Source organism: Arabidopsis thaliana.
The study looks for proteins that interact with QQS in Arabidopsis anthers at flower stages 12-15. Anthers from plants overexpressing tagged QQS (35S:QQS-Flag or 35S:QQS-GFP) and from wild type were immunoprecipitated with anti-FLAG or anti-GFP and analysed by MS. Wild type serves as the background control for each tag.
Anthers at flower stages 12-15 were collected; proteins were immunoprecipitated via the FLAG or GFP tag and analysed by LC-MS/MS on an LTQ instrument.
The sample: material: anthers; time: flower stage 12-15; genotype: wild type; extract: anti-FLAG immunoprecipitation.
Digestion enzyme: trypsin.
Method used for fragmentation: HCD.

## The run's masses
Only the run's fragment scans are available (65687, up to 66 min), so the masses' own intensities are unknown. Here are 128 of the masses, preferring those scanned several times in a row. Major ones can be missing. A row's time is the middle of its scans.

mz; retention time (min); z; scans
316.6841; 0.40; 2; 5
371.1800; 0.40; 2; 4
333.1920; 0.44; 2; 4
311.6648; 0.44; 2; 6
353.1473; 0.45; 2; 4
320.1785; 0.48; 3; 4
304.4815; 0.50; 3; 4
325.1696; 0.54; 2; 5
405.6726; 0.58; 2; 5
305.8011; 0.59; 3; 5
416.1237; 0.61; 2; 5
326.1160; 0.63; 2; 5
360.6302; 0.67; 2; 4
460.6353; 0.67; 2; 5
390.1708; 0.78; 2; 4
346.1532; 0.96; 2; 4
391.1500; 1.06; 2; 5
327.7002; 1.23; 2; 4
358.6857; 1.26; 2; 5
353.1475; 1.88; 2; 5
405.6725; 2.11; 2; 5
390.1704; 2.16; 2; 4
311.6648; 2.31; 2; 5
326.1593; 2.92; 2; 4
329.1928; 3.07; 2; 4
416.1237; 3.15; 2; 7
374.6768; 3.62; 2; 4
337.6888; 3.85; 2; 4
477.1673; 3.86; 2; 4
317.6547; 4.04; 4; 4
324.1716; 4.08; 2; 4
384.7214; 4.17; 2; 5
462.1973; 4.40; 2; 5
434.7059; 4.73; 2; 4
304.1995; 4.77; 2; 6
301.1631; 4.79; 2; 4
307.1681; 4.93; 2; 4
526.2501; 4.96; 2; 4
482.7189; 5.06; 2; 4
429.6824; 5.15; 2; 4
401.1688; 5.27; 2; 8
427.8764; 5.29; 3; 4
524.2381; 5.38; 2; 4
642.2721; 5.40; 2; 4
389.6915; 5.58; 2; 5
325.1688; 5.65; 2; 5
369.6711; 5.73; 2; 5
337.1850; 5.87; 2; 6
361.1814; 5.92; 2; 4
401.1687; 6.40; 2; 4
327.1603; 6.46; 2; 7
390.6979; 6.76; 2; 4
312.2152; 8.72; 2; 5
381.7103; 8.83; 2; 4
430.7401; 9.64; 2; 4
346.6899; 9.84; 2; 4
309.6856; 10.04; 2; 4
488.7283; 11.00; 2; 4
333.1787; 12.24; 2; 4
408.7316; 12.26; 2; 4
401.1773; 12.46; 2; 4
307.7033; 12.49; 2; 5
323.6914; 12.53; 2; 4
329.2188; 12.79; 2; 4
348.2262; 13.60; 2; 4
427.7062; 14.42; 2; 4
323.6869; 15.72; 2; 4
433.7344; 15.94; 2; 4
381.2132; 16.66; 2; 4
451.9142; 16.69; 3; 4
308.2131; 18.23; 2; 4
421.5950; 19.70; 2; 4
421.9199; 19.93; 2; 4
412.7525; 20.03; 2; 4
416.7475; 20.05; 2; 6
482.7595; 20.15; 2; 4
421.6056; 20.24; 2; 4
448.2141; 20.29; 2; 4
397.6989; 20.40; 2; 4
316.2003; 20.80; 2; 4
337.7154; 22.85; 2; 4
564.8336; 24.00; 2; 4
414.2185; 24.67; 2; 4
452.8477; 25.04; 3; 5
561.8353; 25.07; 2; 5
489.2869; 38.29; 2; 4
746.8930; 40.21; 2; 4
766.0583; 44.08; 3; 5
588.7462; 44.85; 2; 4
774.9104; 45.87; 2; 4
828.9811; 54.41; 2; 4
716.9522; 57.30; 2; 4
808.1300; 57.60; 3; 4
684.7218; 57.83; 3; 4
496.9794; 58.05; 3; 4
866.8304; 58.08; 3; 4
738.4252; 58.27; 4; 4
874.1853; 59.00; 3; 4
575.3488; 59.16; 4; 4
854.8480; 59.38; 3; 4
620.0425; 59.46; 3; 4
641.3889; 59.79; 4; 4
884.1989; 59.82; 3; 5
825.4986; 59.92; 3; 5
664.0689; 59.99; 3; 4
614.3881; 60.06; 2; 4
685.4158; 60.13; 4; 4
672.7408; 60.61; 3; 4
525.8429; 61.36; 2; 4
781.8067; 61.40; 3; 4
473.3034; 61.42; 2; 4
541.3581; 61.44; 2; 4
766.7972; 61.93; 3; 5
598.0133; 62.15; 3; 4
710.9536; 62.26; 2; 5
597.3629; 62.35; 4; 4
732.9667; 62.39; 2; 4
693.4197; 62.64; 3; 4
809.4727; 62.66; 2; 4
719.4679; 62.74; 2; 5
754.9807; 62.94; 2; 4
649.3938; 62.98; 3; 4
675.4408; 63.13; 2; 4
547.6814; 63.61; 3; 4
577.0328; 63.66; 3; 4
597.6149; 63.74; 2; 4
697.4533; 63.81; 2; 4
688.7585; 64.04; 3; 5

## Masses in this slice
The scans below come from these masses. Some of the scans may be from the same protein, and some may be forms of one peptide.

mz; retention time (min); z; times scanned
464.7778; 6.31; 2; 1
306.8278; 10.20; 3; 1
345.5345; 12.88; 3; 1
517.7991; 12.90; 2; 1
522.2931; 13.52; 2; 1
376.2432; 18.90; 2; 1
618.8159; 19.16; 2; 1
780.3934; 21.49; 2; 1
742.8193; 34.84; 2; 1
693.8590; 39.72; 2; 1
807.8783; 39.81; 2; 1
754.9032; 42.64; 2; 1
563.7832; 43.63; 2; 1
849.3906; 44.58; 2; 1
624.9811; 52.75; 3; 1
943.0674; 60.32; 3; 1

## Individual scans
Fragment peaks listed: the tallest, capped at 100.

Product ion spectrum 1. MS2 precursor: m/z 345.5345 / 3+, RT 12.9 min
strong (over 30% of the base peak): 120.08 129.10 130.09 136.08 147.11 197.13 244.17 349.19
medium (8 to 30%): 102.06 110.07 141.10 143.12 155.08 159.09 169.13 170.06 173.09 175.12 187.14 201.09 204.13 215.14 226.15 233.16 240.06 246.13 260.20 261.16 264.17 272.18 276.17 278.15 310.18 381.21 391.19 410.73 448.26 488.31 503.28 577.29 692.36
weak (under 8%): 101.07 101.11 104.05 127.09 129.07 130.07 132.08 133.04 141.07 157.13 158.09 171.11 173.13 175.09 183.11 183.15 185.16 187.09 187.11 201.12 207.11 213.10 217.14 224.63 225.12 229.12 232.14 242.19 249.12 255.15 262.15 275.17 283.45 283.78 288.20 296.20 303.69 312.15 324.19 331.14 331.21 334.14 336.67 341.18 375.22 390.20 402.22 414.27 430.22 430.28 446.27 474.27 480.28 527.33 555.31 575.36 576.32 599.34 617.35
Marked peaks:
mz,ion
147.11,y1
310.18,y2
381.21,y3
480.28,y4
692.36,y6
410.73,y7++
215.14,b2
555.31,b5
129.10,y1-H2O
130.09,y1-NH3
402.22,y7-NH3++
197.13,b2-H2O
187.14,a2
312.15,PDV internal
341.18,KPD internal
101.11,K immonium
136.08,Y immonium
Leading candidate: TIKPDVAYK
Reliability: 99%
From: Glyoxylate/hydroxypyruvate reductase A HPR2 (HPR2, Q9CA90)

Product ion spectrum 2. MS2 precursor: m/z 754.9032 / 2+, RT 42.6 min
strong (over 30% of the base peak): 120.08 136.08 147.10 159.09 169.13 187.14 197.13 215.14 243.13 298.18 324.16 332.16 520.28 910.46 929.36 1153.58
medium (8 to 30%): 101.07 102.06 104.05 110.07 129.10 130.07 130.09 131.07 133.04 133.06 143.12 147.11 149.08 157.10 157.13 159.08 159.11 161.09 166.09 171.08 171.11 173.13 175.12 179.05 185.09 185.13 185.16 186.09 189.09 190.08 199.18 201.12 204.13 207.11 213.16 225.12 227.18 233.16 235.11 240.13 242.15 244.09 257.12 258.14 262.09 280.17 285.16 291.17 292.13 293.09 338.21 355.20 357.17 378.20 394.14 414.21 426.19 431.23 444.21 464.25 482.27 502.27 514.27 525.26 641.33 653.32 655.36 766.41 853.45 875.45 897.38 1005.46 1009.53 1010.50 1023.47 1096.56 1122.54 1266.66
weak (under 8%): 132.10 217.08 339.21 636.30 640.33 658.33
Marked peaks:
mz,ion
147.11,y1
204.13,y2
291.17,y3
378.20,y4
525.26,y5
653.32,y6
766.41,y7
853.45,y8
910.46,y9
1009.53,y10
1096.56,y11
1153.58,y12
1266.66,y13
243.13,b2
129.10,y1-H2O
130.09,y1-NH3
636.30,y6-NH3
225.12,b2-H2O
338.21,b3-H2O
482.27,b5-H2O
102.06,a1
215.14,a2
240.13,LGS-H2O internal
258.14,LGS internal
101.07,Q immonium
120.08,F immonium
Leading candidate: ELLGSVGSLQFSSGK
Reliability: 99%
From: Activator of Hsp90 ATPase AHSA1-like N-terminal domain-containing protein (At5g58110, A0A178UFG4)

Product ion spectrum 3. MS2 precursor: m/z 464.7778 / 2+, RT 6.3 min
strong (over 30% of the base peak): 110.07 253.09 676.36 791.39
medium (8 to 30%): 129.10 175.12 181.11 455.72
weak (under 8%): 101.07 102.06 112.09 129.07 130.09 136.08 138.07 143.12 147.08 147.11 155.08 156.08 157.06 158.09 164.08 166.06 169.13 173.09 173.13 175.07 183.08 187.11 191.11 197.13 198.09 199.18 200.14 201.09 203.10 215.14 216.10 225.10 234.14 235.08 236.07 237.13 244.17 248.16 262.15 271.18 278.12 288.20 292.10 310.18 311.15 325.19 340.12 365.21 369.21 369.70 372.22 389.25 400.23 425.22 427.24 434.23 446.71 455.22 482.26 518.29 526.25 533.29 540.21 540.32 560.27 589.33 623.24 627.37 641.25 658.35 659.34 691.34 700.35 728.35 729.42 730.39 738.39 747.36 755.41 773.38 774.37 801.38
Marked peaks:
mz,ion
147.11,y1
248.16,y2
434.23,y4
533.29,y5
729.42,y7
365.21,y7++
200.14,b2
129.10,y1-H2O
130.09,y1-NH3
Leading candidate: AKPVVADTK
Reliability: 40%
From: Serine--tRNA ligase, cytoplasmic (At5g27470, Q39230), if the peptide is right
Probable co-eluting peptide: HDSAETIR, charge 2, m/z 464.73; its peaks: y1 175.12, b2 253.09, y2 288.20, b3 340.12, y3 389.25, b5 540.21, y5 589.33, b6 641.25, y6 676.36, y7 791.39

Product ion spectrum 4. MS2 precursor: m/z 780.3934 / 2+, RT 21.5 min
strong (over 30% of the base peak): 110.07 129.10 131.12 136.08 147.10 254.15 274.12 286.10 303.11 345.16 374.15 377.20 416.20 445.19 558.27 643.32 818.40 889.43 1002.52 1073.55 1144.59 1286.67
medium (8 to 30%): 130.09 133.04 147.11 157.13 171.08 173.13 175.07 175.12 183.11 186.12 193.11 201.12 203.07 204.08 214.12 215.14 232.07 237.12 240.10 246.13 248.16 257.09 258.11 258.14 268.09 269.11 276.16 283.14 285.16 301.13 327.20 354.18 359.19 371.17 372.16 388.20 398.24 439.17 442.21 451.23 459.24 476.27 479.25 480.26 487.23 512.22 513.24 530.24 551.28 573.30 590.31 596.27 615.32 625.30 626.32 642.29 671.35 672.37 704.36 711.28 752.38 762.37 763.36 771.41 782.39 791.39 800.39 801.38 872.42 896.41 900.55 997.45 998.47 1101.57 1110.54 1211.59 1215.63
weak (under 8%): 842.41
Marked peaks:
mz,ion
147.11,y1
248.16,y2
377.20,y3
476.27,y4
590.31,y5
704.36,y6
818.40,y7
889.43,y8
1002.52,y9
1073.55,y10
1144.59,y11
1215.63,y12
1286.67,y13
274.12,b2
345.16,b3
416.20,b4
487.23,b5
558.27,b6
671.35,b7
129.10,y1-H2O
130.09,y1-NH3
359.19,y3-H2O
459.24,y4-NH3
800.39,y7-H2O
246.13,a2
388.20,a4
214.12,AAA internal
285.16,AAAA internal
303.11,C[+57.0215]AA internal
327.20,AAAI internal
374.15,C[+57.0215]AAA internal
133.04,C(cam) immonium
Leading candidate: IC[+57.0215]AAAAIANNNVETK
Reliability: 99%
From: Probable 3-beta-hydroxysteroid-Delta(8),Delta(7)-isomerase (At1g20050, O48962)

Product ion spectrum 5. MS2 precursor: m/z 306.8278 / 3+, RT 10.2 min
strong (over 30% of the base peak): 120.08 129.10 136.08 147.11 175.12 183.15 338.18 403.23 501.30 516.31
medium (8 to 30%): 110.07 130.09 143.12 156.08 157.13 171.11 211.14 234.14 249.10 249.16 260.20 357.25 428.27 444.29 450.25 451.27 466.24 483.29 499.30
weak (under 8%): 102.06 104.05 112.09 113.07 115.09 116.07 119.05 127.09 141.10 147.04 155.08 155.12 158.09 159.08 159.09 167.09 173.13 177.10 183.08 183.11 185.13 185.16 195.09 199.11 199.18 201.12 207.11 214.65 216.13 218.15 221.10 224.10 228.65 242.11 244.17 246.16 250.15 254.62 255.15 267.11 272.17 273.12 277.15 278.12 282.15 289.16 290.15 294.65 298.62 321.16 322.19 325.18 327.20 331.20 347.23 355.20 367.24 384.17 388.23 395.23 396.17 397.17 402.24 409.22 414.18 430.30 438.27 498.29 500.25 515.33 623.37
Marked peaks:
mz,ion
147.11,y1
234.14,y2
347.23,y3
267.11,b2
414.18,b3
129.10,y1-H2O
130.09,y1-NH3
216.13,y2-H2O
249.10,b2-H2O
396.17,b3-H2O
102.06,a1
110.07,H immonium
120.08,F immonium
Leading candidate: EHFASLSK
Reliability: 50%
From: Plant UBX domain-containing protein 7 (PUX7, Q94JZ8), if the peptide is right

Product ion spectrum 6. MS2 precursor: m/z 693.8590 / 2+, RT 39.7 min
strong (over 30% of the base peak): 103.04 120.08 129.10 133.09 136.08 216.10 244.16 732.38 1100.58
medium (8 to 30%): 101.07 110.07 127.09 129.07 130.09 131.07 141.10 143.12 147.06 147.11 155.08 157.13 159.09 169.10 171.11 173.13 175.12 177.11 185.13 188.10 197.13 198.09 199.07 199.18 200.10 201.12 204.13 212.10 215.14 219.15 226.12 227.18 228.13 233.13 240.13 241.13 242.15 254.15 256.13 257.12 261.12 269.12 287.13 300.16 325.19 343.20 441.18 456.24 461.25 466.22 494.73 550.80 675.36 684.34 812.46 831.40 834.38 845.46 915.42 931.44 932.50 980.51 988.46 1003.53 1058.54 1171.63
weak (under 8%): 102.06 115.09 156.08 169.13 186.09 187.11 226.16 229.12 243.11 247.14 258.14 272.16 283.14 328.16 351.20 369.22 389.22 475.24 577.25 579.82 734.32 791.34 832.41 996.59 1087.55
Marked peaks:
mz,ion
175.12,y1
475.24,y3
675.36,y5
732.38,y6
845.46,y7
932.50,y8
1003.53,y9
1100.58,y10
550.80,y10++
1171.63,y11
216.10,b2
287.13,b3
198.09,b2-H2O
199.07,b2-NH3
269.12,b3-H2O
188.10,a2
240.13,APA internal
254.15,ASL-H2O internal
256.13,PAS internal
258.14,SLG internal
272.16,ASL internal
159.09,W immonium
Leading candidate: NTAPASLGSLWNR
Reliability: 99%
From: Activator of Hsp90 ATPase AHSA1-like N-terminal domain-containing protein (At5g58110, A0A178UFG4)

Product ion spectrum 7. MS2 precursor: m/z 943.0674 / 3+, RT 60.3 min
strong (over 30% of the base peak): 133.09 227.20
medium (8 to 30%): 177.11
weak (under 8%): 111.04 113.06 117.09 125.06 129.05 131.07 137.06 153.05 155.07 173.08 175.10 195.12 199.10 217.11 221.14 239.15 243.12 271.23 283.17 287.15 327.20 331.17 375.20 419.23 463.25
Marked peaks: nothing assigned
Leading candidate: no confident match

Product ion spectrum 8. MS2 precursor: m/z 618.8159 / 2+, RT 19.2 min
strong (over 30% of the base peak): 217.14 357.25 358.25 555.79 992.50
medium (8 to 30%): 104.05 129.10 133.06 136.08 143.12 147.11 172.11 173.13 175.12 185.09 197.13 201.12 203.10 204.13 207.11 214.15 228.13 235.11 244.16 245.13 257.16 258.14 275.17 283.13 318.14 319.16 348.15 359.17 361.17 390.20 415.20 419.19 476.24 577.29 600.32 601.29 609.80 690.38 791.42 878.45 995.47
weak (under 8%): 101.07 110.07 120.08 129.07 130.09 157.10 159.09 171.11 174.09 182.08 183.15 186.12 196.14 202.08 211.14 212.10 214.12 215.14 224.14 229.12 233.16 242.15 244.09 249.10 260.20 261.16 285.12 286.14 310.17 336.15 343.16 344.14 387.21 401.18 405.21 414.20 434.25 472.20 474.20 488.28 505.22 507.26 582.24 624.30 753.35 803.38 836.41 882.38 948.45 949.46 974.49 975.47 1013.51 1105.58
Marked peaks:
mz,ion
175.12,y1
405.21,y3
476.24,y4
577.29,y5
690.38,y6
791.42,y7
878.45,y8
992.50,y9
1105.58,y10
245.13,b2
359.17,b3
387.21,y7-H2O++
974.49,y9-H2O
975.47,y9-NH3
217.14,a2
609.80,precursor-H2O++
104.05,M immonium
Leading candidate: MLNSTLTATER
Reliability: 99%
From: Serine--tRNA ligase, cytoplasmic (At5g27470, Q39230)

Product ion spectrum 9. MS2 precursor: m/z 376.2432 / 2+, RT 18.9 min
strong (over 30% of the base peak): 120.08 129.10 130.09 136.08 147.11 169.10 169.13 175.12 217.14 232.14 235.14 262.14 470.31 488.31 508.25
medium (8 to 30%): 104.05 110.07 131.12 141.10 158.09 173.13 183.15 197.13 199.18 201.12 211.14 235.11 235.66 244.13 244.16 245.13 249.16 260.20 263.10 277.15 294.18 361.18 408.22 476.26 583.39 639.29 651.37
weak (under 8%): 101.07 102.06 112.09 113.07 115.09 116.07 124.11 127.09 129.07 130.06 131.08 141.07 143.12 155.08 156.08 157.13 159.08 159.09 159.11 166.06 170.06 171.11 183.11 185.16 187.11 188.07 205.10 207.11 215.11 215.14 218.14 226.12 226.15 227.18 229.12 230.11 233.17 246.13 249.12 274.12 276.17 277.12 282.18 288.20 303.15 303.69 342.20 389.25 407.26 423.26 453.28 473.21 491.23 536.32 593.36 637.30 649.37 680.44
Marked peaks:
mz,ion
175.12,y1
470.31,y4
235.66,y4++
583.39,y5
680.44,y6
169.10,b2
282.18,b3
158.09,y1-NH3
453.28,y4-NH3
141.10,a2
112.09,R-NH3 immonium
Leading candidate: APLPVVR
Reliability: 90%
From: Plant UBX domain-containing protein 7 (PUX7, Q94JZ8)

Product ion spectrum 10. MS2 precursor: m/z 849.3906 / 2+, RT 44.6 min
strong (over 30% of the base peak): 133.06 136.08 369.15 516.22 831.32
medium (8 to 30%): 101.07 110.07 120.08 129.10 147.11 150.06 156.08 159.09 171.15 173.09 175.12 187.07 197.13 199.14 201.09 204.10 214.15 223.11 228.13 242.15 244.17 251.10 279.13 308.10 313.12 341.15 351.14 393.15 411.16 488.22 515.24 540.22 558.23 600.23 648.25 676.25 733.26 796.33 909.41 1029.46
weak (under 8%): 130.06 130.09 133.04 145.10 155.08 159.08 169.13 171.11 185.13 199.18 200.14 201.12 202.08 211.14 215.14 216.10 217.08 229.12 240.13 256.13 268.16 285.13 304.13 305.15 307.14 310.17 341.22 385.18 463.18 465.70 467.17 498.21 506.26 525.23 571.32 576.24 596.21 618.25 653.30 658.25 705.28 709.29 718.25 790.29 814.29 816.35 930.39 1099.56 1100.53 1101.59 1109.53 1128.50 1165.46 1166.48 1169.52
Marked peaks:
mz,ion
147.11,y1
307.14,y2
467.17,y3
596.21,y4
709.29,y5
796.33,y6
909.41,y7
1109.53,y9
201.09,b2
129.10,y1-H2O
130.09,y1-NH3
658.25,b6-H2O
173.09,a2
133.04,C(cam) immonium
Leading candidate: AELDC[+57.0215]SLLSLEC[+57.0215]C[+57.0215]K
Reliability: 90%
From: Sporulation-specific protein (At1g22060, F4HZS8)

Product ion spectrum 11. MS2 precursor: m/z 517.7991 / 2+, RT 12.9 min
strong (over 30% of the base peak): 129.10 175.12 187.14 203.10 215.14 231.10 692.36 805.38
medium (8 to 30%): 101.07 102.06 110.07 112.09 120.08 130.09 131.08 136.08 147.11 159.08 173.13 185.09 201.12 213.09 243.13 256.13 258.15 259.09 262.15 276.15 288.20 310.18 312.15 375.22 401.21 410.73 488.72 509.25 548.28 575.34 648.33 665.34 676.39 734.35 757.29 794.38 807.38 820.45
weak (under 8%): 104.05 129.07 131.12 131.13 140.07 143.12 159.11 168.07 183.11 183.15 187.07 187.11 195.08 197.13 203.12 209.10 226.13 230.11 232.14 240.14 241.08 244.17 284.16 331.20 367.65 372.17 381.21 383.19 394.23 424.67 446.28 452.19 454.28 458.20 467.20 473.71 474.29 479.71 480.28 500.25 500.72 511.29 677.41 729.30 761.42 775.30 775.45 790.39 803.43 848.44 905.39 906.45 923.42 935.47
The same neutral mass as scan 1, at another charge and at about the same time. Recurring here: that scan's b2, y1, y2, y3, y4, y6 and y7++.
Marked peaks:
mz,ion
147.11,y1
310.18,y2
381.21,y3
480.28,y4
692.36,y6
820.45,y7
410.73,y7++
215.14,b2
129.10,y1-H2O
130.09,y1-NH3
803.43,y7-NH3
197.13,b2-H2O
187.14,a2
312.15,PDV internal
383.19,PDVA internal
136.08,Y immonium
Leading candidate: TIKPDVAYK
Reliability: 99%
From: Glyoxylate/hydroxypyruvate reductase A HPR2 (HPR2, Q9CA90)

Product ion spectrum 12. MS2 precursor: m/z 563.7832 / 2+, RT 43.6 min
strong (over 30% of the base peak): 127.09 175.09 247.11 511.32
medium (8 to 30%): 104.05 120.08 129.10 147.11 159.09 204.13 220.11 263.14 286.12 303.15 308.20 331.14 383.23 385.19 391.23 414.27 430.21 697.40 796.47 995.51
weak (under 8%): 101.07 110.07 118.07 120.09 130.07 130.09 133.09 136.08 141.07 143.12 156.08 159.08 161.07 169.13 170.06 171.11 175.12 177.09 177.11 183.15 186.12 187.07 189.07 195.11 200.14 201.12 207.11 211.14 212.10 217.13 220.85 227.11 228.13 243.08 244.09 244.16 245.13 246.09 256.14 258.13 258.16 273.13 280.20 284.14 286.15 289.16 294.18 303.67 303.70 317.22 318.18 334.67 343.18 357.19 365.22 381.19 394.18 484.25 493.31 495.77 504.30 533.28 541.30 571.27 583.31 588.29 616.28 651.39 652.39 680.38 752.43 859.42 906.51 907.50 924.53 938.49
Marked peaks:
mz,ion
147.11,y1
294.18,y2
391.23,y3
651.39,y5
752.43,y6
938.49,y8
995.51,y9
189.07,b2
246.09,b3
129.10,y1-H2O
130.09,y1-NH3
161.07,a2
104.05,M immonium
120.08,F immonium
Leading candidate: MGGETFLPFK
Reliability: 90%
From: Serine--tRNA ligase, cytoplasmic (At5g27470, Q39230)

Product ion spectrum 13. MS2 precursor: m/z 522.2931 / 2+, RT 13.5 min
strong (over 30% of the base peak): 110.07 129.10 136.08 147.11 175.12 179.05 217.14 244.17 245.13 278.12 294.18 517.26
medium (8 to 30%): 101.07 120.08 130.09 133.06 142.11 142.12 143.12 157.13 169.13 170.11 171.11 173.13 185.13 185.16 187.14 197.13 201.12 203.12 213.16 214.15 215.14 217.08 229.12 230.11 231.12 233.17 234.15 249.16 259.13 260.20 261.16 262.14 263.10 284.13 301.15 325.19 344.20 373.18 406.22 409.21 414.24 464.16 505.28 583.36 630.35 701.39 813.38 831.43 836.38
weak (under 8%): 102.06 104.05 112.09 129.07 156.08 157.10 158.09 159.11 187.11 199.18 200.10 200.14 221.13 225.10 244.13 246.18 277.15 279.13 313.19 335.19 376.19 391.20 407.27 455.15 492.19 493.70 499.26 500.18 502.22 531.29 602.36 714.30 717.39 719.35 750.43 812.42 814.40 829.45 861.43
Marked peaks:
mz,ion
147.11,y1
234.15,y2
517.26,y5
259.13,y5++
630.35,y6
701.39,y7
829.45,y8
215.14,b2
414.24,b4
129.10,y1-H2O
130.09,y1-NH3
499.26,y5-H2O
812.42,y8-NH3
406.22,y8-H2O++
197.13,b2-H2O
325.19,b3-H2O
187.14,a2
284.13,PGE internal
301.15,TQA internal
313.19,QAI internal
101.07,Q immonium
102.06,E immonium
Leading candidate: LTQAIPGESK
Reliability: 99%
From: Plant UBX domain-containing protein 7 (PUX7, Q94JZ8)

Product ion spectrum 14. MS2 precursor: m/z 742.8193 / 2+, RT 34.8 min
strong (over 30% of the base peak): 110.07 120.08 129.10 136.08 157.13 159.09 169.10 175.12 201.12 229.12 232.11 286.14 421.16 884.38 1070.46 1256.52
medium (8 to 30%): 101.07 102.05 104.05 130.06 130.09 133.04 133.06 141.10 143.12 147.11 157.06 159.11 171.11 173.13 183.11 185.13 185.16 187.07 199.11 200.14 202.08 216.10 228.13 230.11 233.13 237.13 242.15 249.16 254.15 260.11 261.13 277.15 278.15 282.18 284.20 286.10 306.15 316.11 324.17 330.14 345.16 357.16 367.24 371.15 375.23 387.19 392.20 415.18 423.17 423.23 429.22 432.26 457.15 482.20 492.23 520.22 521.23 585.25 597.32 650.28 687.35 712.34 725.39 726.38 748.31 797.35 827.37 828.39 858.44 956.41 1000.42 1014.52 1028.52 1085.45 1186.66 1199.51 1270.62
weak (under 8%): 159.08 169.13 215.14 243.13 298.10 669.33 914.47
Marked peaks:
mz,ion
147.11,y1
278.15,y2
392.20,y3
521.23,y4
650.28,y5
797.35,y6
884.38,y7
1070.46,y8
1199.51,y9
1256.52,y10
229.12,b2
286.14,b3
415.18,b4
129.10,y1-H2O
130.09,y1-NH3
261.13,y2-NH3
201.12,a2
387.19,a4
298.10,EGE-H2O internal
316.11,EGE internal
102.05,E immonium
104.05,M immonium
120.08,F immonium
159.09,W immonium
Leading candidate: VEGEWSFEENMK
Reliability: 99%
From: Activator of Hsp90 ATPase AHSA1-like N-terminal domain-containing protein (At5g58110, A0A178UFG4)
Probable co-eluting peptide: SVHVTYLNNLEEDDMYKR, charge 3, m/z 742.69; its peaks: y1 175.12, b3 324.17, b4 423.23, b6 687.35, y5 712.34, y6 827.37, b8 914.47, y7 956.41, b9 1028.52, y8 1085.45

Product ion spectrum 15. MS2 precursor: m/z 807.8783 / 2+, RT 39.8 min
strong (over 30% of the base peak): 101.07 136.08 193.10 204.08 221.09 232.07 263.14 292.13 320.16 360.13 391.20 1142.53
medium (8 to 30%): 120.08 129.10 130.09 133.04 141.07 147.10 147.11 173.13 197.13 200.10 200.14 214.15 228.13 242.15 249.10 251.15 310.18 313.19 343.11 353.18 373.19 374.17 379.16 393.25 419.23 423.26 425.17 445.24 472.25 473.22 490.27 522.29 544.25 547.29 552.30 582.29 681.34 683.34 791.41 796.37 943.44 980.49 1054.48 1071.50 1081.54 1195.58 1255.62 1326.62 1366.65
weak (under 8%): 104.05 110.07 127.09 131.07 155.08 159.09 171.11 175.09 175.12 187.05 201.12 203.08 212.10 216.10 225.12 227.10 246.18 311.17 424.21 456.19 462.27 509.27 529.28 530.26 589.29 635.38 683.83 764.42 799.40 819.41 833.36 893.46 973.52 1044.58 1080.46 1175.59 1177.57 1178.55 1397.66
Marked peaks:
mz,ion
147.11,y1
310.18,y2
423.26,y3
552.30,y4
681.34,y5
796.37,y6
943.44,y7
1071.50,y8
1142.53,y9
1255.62,y10
232.07,b2
360.13,b3
473.22,b4
544.25,b5
129.10,y1-H2O
130.09,y1-NH3
1054.48,y8-NH3
1366.65,y11-NH3
683.34,y11-H2O++
683.83,y11-NH3++
343.11,b3-NH3
456.19,b4-NH3
133.04,a1
204.08,a2
313.19,AQL internal
101.07,Q immonium
120.08,F immonium
136.08,Y immonium
Leading candidate: C[+57.0215]AQLAQFDEELYK
Reliability: 99%
From: Serine--tRNA ligase, cytoplasmic (At5g27470, Q39230)

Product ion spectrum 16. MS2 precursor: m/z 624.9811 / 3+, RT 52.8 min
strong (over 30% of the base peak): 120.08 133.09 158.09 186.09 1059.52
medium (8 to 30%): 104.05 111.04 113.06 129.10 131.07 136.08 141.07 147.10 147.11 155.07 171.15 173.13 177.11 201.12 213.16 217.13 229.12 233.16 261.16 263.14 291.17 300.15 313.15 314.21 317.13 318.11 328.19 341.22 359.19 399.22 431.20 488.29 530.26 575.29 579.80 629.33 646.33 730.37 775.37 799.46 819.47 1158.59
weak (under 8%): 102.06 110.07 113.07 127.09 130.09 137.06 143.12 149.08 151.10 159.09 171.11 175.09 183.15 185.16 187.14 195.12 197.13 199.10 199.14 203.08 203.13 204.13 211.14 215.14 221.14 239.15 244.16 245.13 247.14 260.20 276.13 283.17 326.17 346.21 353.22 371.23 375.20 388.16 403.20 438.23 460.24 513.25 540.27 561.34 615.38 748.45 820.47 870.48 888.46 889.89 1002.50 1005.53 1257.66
Marked peaks:
mz,ion
147.11,y1
204.13,y2
291.17,y3
438.23,y4
575.29,y5
646.33,y6
775.37,y7
888.46,y8
1002.50,y9
1059.52,y10
530.26,y10++
1158.59,y11
579.80,y11++
1257.66,y12
629.33,y12++
186.09,b2
317.13,b3
388.16,b4
129.10,y1-H2O
130.09,y1-NH3
158.09,a2
300.15,ADL internal
318.11,MAD internal
328.19,DLV internal
399.22,ADLV internal
431.20,MADL internal
102.06,E immonium
104.05,M immonium
110.07,H immonium
120.08,F immonium
Leading candidate: NAMADLVVGNLEAHFSGK
Reliability: 99%
From: Glyoxylate/hydroxypyruvate reductase A HPR2 (HPR2, Q9CA90)

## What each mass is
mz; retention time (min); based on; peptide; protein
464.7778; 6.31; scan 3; AKPVVADTK (only a guess); At5g27470, if the peptide is right
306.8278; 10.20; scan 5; EHFASLSK (only a guess); PUX7, if the peptide is right
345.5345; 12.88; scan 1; TIKPDVAYK; HPR2
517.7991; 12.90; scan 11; TIKPDVAYK; HPR2
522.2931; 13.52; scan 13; LTQAIPGESK; PUX7
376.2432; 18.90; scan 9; APLPVVR; PUX7
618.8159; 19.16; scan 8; MLNSTLTATER; At5g27470
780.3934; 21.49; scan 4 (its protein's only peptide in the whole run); IC[+57.0215]AAAAIANNNVETK; At1g20050 (rests on one peptide)
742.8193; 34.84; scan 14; VEGEWSFEENMK; Activator of Hsp90 ATPase AHSA1-like N-terminal domain-containing protein (A0A178UFG4)
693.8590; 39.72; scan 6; NTAPASLGSLWNR; Activator of Hsp90 ATPase AHSA1-like N-terminal domain-containing protein (A0A178UFG4)
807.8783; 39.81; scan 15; C[+57.0215]AQLAQFDEELYK; At5g27470
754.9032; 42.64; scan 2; ELLGSVGSLQFSSGK; Activator of Hsp90 ATPase AHSA1-like N-terminal domain-containing protein (A0A178UFG4)
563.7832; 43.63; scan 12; MGGETFLPFK; At5g27470
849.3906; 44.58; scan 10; AELDC[+57.0215]SLLSLEC[+57.0215]C[+57.0215]K; Sporulation-specific protein (F4HZS8)
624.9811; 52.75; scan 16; NAMADLVVGNLEAHFSGK; HPR2
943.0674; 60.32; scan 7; unlabelled; -

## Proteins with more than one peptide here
- Scans 1, 11 and 16: 2 peptides of Glyoxylate/hydroxypyruvate reductase A HPR2 (HPR2, Q9CA90). These scans cover residues 176-184 and 289-306 of its 313 residues.
- Scans 2, 6 and 14: 3 peptides of Activator of Hsp90 ATPase AHSA1-like N-terminal domain-containing protein (At5g58110, A0A178UFG4). These scans cover residues 42-54, 73-87 and 121-132 of its 196 residues.
- Scans 8, 12 and 15: 3 peptides of Serine--tRNA ligase, cytoplasmic (At5g27470, Q39230). These scans cover residues 213-225, 392-402 and 427-436 of its 451 residues. Scan 3 may belong here too.
- Scans 9 and 13: 2 peptides of Plant UBX domain-containing protein 7 (PUX7, Q94JZ8). These scans cover residues 96-102 and 434-443 of its 468 residues. Scan 5 may belong here too.